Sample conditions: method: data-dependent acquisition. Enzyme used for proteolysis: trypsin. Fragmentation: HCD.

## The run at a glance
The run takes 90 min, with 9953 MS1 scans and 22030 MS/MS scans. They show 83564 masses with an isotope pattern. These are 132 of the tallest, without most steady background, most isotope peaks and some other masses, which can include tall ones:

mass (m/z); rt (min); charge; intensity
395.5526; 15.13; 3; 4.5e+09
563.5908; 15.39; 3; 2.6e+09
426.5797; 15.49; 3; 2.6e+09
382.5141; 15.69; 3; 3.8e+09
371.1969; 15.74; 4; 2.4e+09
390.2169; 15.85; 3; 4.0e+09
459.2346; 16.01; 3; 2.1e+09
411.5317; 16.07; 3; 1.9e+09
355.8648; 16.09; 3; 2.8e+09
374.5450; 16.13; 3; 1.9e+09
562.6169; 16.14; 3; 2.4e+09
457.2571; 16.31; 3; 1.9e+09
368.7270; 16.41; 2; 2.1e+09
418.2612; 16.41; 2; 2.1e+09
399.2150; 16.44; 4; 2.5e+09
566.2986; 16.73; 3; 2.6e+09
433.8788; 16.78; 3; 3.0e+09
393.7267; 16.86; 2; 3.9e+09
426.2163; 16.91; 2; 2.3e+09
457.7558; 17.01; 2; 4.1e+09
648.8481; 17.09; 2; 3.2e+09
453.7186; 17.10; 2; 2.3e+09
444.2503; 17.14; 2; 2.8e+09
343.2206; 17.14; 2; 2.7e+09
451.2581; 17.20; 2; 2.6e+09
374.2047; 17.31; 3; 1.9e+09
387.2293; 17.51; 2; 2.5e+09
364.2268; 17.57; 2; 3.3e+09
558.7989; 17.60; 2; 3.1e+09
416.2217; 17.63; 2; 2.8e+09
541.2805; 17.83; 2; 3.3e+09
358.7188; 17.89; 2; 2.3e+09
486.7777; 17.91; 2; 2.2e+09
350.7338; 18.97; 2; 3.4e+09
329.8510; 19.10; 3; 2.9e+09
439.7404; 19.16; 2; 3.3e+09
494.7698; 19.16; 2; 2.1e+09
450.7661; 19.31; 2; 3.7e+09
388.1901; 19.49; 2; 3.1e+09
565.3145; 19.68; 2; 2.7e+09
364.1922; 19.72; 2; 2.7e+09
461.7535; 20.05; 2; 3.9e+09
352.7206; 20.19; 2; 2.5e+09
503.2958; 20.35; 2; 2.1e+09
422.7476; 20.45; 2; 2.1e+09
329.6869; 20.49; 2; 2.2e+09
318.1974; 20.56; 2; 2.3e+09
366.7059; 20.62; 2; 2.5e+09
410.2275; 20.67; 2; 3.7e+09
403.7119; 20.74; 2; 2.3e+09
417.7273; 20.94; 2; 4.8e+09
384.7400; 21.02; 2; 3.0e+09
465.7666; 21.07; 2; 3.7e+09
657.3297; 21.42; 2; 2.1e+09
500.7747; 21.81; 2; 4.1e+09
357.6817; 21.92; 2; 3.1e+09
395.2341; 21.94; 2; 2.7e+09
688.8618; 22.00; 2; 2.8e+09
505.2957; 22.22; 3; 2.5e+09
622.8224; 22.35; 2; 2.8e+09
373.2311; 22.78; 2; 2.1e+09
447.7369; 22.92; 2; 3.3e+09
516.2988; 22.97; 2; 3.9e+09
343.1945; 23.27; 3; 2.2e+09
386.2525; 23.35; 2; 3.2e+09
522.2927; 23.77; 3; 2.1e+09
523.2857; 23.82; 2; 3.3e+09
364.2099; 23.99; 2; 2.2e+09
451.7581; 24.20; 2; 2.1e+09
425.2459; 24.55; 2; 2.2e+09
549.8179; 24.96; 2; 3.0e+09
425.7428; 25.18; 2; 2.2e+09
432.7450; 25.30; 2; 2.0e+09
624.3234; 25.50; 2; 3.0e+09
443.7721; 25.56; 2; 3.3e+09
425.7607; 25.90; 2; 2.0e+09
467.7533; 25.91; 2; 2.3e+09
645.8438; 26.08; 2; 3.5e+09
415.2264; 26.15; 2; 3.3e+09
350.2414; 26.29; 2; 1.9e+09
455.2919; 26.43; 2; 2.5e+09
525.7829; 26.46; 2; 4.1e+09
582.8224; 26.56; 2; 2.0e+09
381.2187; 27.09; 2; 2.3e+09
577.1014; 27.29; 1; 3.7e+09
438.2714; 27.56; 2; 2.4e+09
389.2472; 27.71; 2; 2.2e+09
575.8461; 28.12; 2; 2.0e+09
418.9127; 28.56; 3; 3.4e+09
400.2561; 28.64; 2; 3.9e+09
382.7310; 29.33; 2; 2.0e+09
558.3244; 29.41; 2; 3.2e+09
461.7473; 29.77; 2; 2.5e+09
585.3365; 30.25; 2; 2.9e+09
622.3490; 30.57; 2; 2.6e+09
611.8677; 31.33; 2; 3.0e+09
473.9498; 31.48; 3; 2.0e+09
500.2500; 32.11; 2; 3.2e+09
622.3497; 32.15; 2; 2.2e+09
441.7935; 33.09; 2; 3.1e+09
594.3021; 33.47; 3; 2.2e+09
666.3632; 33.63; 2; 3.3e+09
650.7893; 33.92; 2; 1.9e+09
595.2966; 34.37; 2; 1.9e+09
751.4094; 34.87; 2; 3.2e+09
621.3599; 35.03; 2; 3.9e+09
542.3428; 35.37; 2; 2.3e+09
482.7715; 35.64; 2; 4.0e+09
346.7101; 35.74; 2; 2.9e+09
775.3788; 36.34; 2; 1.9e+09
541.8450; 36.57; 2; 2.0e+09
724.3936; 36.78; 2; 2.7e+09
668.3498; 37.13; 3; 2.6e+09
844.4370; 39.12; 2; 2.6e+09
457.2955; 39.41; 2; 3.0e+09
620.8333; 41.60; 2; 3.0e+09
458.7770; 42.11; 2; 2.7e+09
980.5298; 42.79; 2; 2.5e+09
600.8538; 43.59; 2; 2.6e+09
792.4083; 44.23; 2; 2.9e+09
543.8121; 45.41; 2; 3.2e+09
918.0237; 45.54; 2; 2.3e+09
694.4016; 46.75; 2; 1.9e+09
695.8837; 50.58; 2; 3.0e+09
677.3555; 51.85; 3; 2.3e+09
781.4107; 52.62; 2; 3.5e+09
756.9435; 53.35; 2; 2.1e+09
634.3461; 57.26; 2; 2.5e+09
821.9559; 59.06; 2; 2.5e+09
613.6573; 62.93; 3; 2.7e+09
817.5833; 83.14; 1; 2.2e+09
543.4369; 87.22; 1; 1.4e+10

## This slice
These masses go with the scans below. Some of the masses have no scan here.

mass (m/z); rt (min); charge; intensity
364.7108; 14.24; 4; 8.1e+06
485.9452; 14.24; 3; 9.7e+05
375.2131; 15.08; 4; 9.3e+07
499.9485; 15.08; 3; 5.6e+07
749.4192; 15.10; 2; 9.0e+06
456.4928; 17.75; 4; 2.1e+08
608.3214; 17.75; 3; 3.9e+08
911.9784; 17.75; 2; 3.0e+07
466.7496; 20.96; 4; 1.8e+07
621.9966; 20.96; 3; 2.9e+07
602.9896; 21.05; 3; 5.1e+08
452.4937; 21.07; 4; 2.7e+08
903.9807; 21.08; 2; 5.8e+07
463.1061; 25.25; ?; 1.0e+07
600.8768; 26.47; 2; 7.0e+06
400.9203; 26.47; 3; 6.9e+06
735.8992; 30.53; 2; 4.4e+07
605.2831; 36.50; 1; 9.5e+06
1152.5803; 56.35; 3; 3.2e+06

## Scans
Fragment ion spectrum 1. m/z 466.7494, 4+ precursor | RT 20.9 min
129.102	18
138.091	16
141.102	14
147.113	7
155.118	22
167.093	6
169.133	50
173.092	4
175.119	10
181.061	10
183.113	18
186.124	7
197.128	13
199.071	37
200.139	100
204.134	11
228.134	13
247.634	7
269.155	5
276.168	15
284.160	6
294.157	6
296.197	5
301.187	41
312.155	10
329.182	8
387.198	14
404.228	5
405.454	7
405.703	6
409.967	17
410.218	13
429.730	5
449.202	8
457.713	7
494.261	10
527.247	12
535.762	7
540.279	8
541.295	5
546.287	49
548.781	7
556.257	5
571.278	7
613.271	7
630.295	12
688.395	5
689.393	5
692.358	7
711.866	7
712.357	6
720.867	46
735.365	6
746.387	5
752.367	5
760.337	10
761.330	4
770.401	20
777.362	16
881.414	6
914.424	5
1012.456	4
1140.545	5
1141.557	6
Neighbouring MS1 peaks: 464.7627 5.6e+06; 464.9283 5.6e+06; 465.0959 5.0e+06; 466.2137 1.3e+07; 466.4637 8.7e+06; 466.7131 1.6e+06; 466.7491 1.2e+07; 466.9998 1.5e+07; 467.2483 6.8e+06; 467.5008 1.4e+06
Proposed sequence: NIPVGSTVHNVEMK[Carbamidomethyl]PGK 30% / NIPVGSTVHNVE[Carbamidomethyl]MKPGK 20% / NIPVGSTVHNVEM[Carbamidomethyl]KPGK 20%
These differ only in where the modification sits.
Peak labels (best match):
147.113: y1 +K
204.134: y2 +G
301.187: y3 +P
746.387: y6 +EMK[Carbamidomethyl]
548.781: y9(2+) +HNV
692.358: y12(2+) +STV
720.867: y13(2+) +G
770.401: y14(2+) +V
546.287: y15(3+) +P
409.967: y15(4+)
228.134: b2 +NI
129.102: y1-H2O
186.124: y2-H2O
284.160: y3-NH3
711.866: y13-H2O(2+)
712.357: y13-NH3(2+)
200.139: a2
541.295: internal PVGSTV
410.218: y15(4+) isotope

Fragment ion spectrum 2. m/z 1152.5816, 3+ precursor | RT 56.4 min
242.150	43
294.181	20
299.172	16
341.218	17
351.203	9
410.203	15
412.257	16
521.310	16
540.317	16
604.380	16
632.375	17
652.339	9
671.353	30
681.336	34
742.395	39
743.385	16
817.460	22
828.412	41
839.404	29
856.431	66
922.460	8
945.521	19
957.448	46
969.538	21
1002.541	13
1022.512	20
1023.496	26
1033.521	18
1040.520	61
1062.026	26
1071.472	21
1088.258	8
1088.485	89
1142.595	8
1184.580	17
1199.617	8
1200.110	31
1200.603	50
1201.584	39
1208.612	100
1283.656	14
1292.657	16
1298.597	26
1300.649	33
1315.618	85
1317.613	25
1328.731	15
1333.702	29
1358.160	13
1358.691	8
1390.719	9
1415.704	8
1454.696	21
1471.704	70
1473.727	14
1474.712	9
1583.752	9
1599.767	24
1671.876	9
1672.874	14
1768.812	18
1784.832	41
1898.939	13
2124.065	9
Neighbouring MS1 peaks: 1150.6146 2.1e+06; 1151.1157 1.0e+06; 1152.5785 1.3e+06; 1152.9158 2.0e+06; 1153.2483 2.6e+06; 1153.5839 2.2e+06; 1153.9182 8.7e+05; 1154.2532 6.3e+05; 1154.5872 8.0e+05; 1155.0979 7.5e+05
Proposed sequence: LQVAAGMANPSPPVGPALGQQGVNIMEFC[Carbamidomethyl]K[Acetyl]AFN 90%
Peak labels:
1784.832: y15
1062.026: y19(2+)
1208.612: y22(2+) +PPV
1300.649: y24(2+) +PS
242.150: b2 +LQ
341.218: b3 +V
412.257: b4 +A
540.317: b6 +AG
671.353: b7 +M
742.395: b8 +A
856.431: b9 +N
1040.520: b11 +PS
1333.702: b14 +PPV
1390.719: b15 +G
1671.876: b18 +PAL
839.404: b9-NH3
1022.512: b11-H2O
1023.496: b11-NH3
2124.065: b23-NH3
294.181: internal PPV
299.172: internal QVA
351.203: internal PPVG
1672.874: b18 isotope

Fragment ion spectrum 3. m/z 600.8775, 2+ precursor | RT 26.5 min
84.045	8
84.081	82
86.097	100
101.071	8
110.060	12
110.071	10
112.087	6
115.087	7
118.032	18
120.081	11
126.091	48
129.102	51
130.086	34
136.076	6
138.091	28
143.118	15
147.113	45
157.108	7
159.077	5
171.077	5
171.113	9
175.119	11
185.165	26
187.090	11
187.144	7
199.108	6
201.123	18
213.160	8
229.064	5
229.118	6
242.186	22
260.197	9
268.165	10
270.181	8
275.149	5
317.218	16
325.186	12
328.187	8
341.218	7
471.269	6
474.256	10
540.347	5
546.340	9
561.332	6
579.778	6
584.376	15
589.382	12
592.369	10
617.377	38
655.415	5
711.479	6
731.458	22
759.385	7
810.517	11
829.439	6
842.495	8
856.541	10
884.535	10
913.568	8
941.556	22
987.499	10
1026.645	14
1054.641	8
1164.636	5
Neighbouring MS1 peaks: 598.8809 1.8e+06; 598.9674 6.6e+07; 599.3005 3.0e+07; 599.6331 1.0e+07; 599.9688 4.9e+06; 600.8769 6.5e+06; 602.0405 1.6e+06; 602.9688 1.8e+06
Proposed sequence: RYILAPK[Acetyl]GLK 90%
Peak labels:
147.113: y1 +K
260.197: y2 +L
317.218: y3 +G
584.376: y5 +PK[Acetyl]
655.415: y6 +A
546.340: b4
617.377: b5 +A
884.535: b7 +PK[Acetyl]
941.556: b8 +G
1054.641: b9 +L
129.102: y1-H2O
130.086: y1-NH3
242.186: y2-H2O
589.382: a5
856.541: a7
1026.645: a9
592.369: precursor-NH3(2+)
325.186: internal PK[Acetyl]G
341.218: internal K[Acetyl]GL
84.081: imm. K-NH3
86.097: imm. L/I
112.087: imm. R-NH3
126.091: imm. K(ac)-NH3
136.076: imm. Y
143.118: imm. K(ac)

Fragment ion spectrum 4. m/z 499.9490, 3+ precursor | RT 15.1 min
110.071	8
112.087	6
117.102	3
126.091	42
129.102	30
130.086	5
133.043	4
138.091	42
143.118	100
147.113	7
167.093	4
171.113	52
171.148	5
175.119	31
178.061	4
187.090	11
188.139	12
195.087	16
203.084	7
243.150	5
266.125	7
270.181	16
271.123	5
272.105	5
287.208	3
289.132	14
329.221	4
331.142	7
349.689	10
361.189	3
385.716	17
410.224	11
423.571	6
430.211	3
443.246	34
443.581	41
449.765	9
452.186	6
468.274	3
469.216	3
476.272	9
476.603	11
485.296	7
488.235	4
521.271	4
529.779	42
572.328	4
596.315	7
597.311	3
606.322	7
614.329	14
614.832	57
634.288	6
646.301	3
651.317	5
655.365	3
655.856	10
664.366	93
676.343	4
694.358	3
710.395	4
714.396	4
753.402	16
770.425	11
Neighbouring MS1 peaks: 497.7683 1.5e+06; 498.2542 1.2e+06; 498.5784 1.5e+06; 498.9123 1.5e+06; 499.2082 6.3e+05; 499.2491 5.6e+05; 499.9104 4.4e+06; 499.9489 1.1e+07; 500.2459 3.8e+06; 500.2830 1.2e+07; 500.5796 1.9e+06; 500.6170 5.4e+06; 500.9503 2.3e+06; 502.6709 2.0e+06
Proposed sequence: AVVK[Acetyl]C[Carbamidomethyl]KPTSPGRR 99%
Peak labels:
175.119: y1 +R
485.296: y4 +PGR
243.150: y4(2+)
572.328: y5 +S
770.425: y7 +PT
385.716: y7(2+)
449.765: y8(2+) +K
529.779: y9(2+) +C[Carbamidomethyl]
614.832: y10(2+) +K[Acetyl]
410.224: y10(3+)
664.366: y11(2+) +V
443.246: y11(3+)
476.272: y12(3+) +V
171.113: b2 +AV
270.181: b3 +V
655.365: y6-H2O
753.402: y7-NH3
521.271: y9-NH3(2+)
606.322: y10-NH3(2+)
655.856: y11-NH3(2+)
710.395: b6-H2O
143.118: a2
289.132: internal C[Carbamidomethyl]K
331.142: internal K[Acetyl]C[Carbamidomethyl]
430.211: internal VK[Acetyl]C[Carbamidomethyl]
596.315: internal PTSPGR
112.087: imm. R-NH3
126.091: imm. K(ac)-NH3
133.043: imm. C(cam)
443.581: y11(3+) isotope
476.603: y12(3+) isotope

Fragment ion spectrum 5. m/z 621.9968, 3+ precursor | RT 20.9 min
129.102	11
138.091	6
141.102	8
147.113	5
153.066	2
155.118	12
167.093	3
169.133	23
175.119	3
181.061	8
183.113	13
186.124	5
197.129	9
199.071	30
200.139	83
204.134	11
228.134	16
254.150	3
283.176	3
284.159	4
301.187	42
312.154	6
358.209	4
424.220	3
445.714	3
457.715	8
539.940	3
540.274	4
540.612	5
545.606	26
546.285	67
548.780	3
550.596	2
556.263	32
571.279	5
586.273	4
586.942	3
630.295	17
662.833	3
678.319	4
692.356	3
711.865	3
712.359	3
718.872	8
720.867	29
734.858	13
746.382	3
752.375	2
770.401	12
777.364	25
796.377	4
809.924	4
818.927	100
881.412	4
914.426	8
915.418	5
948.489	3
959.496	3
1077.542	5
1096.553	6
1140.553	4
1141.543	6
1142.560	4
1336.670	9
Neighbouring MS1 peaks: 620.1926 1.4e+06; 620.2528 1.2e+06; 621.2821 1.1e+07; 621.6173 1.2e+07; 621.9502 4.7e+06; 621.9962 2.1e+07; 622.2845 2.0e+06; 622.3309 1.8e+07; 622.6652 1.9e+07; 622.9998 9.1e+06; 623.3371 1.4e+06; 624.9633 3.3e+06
Proposed sequence: NIPVGSTVHNVEMK[Carbamidomethyl]PGK 35% / NIPVGSTVHNVE[Carbamidomethyl]MKPGK 25% / NIPVGSTVHNVEM[Carbamidomethyl]KPGK 15%
These differ only in where the modification sits.
Peak labels (best match):
147.113: y1 +K
204.134: y2 +G
301.187: y3 +P
746.382: y6 +EMK[Carbamidomethyl]
959.496: y8 +NV
1096.553: y9 +H
548.780: y9(2+)
692.356: y12(2+) +STV
720.867: y13(2+) +G
770.401: y14(2+) +V
818.927: y15(2+) +P
546.285: y15(3+)
228.134: b2 +NI
129.102: y1-H2O
186.124: y2-H2O
283.176: y3-H2O
284.159: y3-NH3
711.865: y13-H2O(2+)
712.359: y13-NH3(2+)
809.924: y15-H2O(2+)
200.139: a2
169.133: internal PV-CO
197.129: internal PV
254.150: internal PVG

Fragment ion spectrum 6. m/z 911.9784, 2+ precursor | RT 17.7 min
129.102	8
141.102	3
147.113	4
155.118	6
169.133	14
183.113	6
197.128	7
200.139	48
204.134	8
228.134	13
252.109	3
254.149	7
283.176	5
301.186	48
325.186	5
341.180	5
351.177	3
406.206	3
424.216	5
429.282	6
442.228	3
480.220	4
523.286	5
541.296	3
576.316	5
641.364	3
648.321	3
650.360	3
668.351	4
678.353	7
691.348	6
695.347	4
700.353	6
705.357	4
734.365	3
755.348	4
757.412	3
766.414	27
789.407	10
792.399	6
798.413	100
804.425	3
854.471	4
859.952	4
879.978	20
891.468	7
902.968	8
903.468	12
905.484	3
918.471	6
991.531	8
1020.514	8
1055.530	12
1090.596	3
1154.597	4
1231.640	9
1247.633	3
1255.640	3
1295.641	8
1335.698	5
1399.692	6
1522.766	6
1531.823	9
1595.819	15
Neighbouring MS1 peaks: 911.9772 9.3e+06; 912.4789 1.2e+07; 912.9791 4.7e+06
Proposed sequence: NIPVGSTVHNVEM[Oxidation]KPGK 99%
Peak labels:
147.113: y1 +K
204.134: y2 +G
301.186: y3 +P
429.282: y4 +K
576.316: y5 +M[Oxidation]
705.357: y6 +E
804.425: y7 +V
918.471: y8 +N
1055.530: y9 +H
1154.597: y10 +V
1255.640: y11 +T
1399.692: y13 +GS
700.353: y13(2+)
1595.819: y15 +PV
798.413: y15(2+)
228.134: b2 +NI
325.186: b3 +P
905.484: b9
1247.633: b12 +NVE
1522.766: b14 +M[Oxidation]K
129.102: y1-H2O
283.176: y3-H2O
641.364: y6-CH4SO
854.471: y8-CH4SO
991.531: y9-CH4SO
1090.596: y10-CH4SO
1335.698: y13-CH4SO
668.351: y13-CH4SO(2+)
691.348: y13-H2O(2+)
1531.823: y15-CH4SO
766.414: y15-CH4SO(2+)
789.407: y15-H2O(2+)
200.139: a2
879.978: precursor-CH4SO(2+)
902.968: precursor-H2O(2+)
903.468: precursor-NH3(2+)
169.133: internal PV-CO
197.128: internal PV
252.109: internal HN
254.149: internal PVG
341.180: internal PVGS
351.177: internal VHN
442.228: internal PVGST
480.220: internal HNVE
541.296: internal PVGSTV

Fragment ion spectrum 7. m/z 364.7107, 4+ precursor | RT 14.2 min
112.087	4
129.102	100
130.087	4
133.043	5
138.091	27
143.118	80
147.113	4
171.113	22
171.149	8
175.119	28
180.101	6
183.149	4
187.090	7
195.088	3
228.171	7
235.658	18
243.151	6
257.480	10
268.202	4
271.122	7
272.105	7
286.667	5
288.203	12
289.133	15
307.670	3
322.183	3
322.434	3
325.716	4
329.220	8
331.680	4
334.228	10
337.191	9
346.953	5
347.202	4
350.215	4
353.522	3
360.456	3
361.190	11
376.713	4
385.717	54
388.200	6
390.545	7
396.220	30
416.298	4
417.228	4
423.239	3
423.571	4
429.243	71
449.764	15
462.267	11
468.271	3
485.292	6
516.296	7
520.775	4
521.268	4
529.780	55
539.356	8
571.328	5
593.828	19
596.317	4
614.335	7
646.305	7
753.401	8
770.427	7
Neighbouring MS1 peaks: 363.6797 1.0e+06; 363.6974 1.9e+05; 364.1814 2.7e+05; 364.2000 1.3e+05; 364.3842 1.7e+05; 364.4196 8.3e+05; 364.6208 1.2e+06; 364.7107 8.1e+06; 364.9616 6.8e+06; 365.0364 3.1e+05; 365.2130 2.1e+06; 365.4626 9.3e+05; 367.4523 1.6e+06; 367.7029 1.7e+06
Compared with scan 4, this peptide measures about 42.01 Da lighter. Shared peaks include that scan's b2, y1, y4, y4(2+), y7, y7(2+), y8(2+) and y9(2+). Shifted by that mass, divided by the ion's charge: that scan's y10(2+) to 593.828, y10(3+) to 396.220, y11(3+) to 429.243, y12(3+) to 462.267.
Proposed sequence: AVVKC[Carbamidomethyl]KPTSPGRR 99%
Peak labels:
175.119: y1 +R
130.087: y3(3+) +GR
485.292: y4 +P
243.151: y4(2+)
286.667: y5(2+) +S
337.191: y6(2+) +T
770.427: y7 +P
385.717: y7(2+)
257.480: y7(3+)
449.764: y8(2+) +K
529.780: y9(2+) +C[Carbamidomethyl]
353.522: y9(3+)
593.828: y10(2+) +K
396.220: y10(3+)
429.243: y11(3+) +V
322.183: y11(4+)
462.267: y12(3+) +V
346.953: y12(4+)
171.113: b2 +AV
468.271: y4-NH3
753.401: y7-NH3
376.713: y7-H2O(2+)
520.775: y9-H2O(2+)
521.268: y9-NH3(2+)
143.118: a2
360.456: precursor-NH3(4+)
228.171: internal VK
289.133: internal KC[Carbamidomethyl]
388.200: internal VKC[Carbamidomethyl]
417.228: internal KC[Carbamidomethyl]K
516.296: internal VKC[Carbamidomethyl]K
596.317: internal PTSPGR
112.087: imm. R-NH3
133.043: imm. C(cam)
322.434: y11(4+) isotope
347.202: y12(4+) isotope

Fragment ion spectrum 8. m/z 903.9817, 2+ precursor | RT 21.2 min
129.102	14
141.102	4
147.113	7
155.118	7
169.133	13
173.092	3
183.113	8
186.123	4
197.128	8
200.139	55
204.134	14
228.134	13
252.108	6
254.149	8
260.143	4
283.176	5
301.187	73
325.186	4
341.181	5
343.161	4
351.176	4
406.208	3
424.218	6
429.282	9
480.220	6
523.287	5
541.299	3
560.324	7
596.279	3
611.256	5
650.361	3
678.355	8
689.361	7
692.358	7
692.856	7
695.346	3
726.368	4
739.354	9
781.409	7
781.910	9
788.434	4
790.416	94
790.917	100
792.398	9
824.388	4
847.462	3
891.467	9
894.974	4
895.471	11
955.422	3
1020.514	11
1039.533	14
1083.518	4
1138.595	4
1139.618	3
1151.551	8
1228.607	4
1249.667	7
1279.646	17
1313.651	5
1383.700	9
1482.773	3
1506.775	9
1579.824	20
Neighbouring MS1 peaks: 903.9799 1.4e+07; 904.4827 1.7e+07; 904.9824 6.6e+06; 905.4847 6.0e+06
Relative to scan 6, this peptide measures about 15.99 Da lighter. The peaks in common include scan 6's b2, b3, y1, y2, y3 and y4. Moved by the same mass: scan 6's b14 to 1506.775, y5 to 560.324, y6 to 689.361, y7 to 788.434, y9 to 1039.533.
Proposed sequence: NIPVGSTVHNVEMKPGK 99%
Peak labels:
147.113: y1 +K
204.134: y2 +G
301.187: y3 +P
429.282: y4 +K
560.324: y5 +M
689.361: y6 +E
788.434: y7 +V
1039.533: y9 +HN
1138.595: y10 +V
1383.700: y13 +GST
692.358: y13(2+)
1482.773: y14 +V
1579.824: y15 +P
790.416: y15(2+)
228.134: b2 +NI
325.186: b3 +P
1506.775: b14
129.102: y1-H2O
186.123: y2-H2O
283.176: y3-H2O
781.409: y15-H2O(2+)
781.910: y15-NH3(2+)
200.139: a2
894.974: precursor-H2O(2+)
895.471: precursor-NH3(2+)
169.133: internal PV-CO
197.128: internal PV
252.108: internal HN
254.149: internal PVG
260.143: internal MK
341.181: internal PVGS
343.161: internal NVE
351.176: internal VHN
480.220: internal HNVE
541.299: internal PVGSTV
692.856: y13(2+) isotope
790.917: y15(2+) isotope

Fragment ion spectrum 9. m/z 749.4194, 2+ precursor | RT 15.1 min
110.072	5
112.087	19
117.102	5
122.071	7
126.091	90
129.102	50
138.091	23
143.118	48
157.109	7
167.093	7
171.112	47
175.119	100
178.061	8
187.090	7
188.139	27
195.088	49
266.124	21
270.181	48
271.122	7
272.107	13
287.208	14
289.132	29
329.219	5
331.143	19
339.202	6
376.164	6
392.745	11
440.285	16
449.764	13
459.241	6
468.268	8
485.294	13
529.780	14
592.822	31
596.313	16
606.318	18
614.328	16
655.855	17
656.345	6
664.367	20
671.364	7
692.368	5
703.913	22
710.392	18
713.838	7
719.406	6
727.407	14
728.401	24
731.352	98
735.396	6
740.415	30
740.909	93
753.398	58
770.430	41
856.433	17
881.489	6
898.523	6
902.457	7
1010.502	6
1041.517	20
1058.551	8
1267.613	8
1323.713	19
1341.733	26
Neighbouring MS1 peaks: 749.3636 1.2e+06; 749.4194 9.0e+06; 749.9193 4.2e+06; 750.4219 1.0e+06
Same neutral mass as scan 4, at another charge and at about the same time. Recurring here: scan 4's b2, b3, y1, y4, y7, y8(2+), y9(2+) and y11(2+).
Proposed sequence: AVVK[Acetyl]C[Carbamidomethyl]KPTSPGRR 90%
Peak labels:
175.119: y1 +R
485.294: y4 +PGR
770.430: y7 +PTS
898.523: y8 +K
449.764: y8(2+)
1058.551: y9 +C[Carbamidomethyl]
529.780: y9(2+)
664.367: y11(2+) +VK[Acetyl]
171.112: b2 +AV
270.181: b3 +V
440.285: b4 +K[Acetyl]
1323.713: b12
157.109: y1-H2O
468.268: y4-NH3
656.345: y6-NH3
753.398: y7-NH3
881.489: y8-NH3
1041.517: y9-NH3
606.318: y10-NH3(2+)
655.855: y11-NH3(2+)
143.118: a2
740.415: precursor-H2O(2+)
740.909: precursor-NH3(2+)
289.132: internal C[Carbamidomethyl]K
331.143: internal K[Acetyl]C[Carbamidomethyl]
459.241: internal K[Acetyl]C[Carbamidomethyl]K
596.313: internal PTSPGR
112.087: imm. R-NH3
126.091: imm. K(ac)-NH3

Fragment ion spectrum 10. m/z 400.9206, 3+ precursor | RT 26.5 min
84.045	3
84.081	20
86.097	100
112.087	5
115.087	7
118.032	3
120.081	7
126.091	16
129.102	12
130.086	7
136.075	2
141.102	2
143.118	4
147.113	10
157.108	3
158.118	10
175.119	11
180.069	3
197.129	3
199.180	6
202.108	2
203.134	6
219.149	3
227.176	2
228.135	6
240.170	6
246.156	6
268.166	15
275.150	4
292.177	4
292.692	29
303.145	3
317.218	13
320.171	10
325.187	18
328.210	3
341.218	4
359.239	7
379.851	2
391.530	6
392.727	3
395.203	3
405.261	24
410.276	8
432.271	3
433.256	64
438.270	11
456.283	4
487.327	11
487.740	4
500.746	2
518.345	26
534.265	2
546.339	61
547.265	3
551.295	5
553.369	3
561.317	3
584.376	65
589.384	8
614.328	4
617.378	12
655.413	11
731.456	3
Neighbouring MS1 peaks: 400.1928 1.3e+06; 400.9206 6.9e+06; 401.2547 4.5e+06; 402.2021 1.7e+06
The same neutral mass as scan 3, in a different charge state and at about the same time. The peaks in common include that scan's b4, b5, y1, y3, y5 and y6.
Proposed sequence: RYILAPK[Acetyl]GLK 90%
Peak labels:
147.113: y1 +K
317.218: y3 +GL
487.327: y4 +K[Acetyl]
584.376: y5 +P
292.692: y5(2+)
655.413: y6 +A
328.210: y6(2+)
320.171: b2 +RY
433.256: b3 +I
546.339: b4 +L
617.378: b5 +A
129.102: y1-H2O
130.086: y1-NH3
303.145: b2-NH3
292.177: a2
405.261: a3
518.345: a4
589.384: a5
199.180: internal IL-CO
227.176: internal IL
228.135: internal K[Acetyl]G
240.170: internal PK[Acetyl]-CO
268.166: internal PK[Acetyl]
325.187: internal PK[Acetyl]G
341.218: internal K[Acetyl]GL
438.270: internal PK[Acetyl]GL
84.081: imm. K-NH3
86.097: imm. L/I
112.087: imm. R-NH3
126.091: imm. K(ac)-NH3
136.075: imm. Y
143.118: imm. K(ac)

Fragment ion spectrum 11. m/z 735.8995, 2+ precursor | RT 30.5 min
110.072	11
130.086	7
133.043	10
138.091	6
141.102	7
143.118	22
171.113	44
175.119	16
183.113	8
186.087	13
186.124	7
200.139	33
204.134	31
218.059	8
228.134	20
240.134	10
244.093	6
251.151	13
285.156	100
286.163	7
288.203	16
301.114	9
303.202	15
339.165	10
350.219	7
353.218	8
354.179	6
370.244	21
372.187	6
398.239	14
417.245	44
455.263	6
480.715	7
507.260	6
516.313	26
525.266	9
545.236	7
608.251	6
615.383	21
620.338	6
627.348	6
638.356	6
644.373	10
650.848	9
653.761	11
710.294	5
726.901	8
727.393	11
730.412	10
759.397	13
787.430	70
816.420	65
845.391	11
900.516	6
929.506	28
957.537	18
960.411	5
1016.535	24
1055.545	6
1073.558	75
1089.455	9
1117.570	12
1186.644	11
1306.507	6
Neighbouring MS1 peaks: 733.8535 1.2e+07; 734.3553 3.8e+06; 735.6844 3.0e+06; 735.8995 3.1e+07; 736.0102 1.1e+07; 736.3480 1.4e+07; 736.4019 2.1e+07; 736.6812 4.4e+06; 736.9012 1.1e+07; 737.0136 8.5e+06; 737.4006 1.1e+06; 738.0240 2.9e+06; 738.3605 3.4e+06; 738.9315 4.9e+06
Proposed sequence: no peptide assigned

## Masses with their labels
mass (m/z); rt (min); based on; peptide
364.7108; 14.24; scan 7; AVVKC[Carbamidomethyl]KPTSPGRR
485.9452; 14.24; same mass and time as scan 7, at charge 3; AVVKC[Carbamidomethyl]KPTSPGRR
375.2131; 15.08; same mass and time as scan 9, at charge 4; AVVK[Acetyl]C[Carbamidomethyl]KPTSPGRR
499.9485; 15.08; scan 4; AVVK[Acetyl]C[Carbamidomethyl]KPTSPGRR
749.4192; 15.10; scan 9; AVVK[Acetyl]C[Carbamidomethyl]KPTSPGRR
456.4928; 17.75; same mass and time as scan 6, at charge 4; NIPVGSTVHNVEM[Oxidation]KPGK
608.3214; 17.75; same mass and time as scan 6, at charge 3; NIPVGSTVHNVEM[Oxidation]KPGK
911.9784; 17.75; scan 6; NIPVGSTVHNVEM[Oxidation]KPGK
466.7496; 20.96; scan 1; NIPVGSTVHNVEMK[Carbamidomethyl]PGK (only a guess)
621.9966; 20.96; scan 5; NIPVGSTVHNVEMK[Carbamidomethyl]PGK (only a guess)
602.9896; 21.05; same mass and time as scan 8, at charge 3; NIPVGSTVHNVEMKPGK
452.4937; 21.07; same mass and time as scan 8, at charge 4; NIPVGSTVHNVEMKPGK
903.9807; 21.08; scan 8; NIPVGSTVHNVEMKPGK
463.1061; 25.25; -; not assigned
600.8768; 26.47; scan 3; RYILAPK[Acetyl]GLK
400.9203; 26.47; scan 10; RYILAPK[Acetyl]GLK
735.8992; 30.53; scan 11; not assigned
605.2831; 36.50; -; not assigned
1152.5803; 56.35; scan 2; LQVAAGMANPSPPVGPALGQQGVNIMEFC[Carbamidomethyl]K[Acetyl]AFN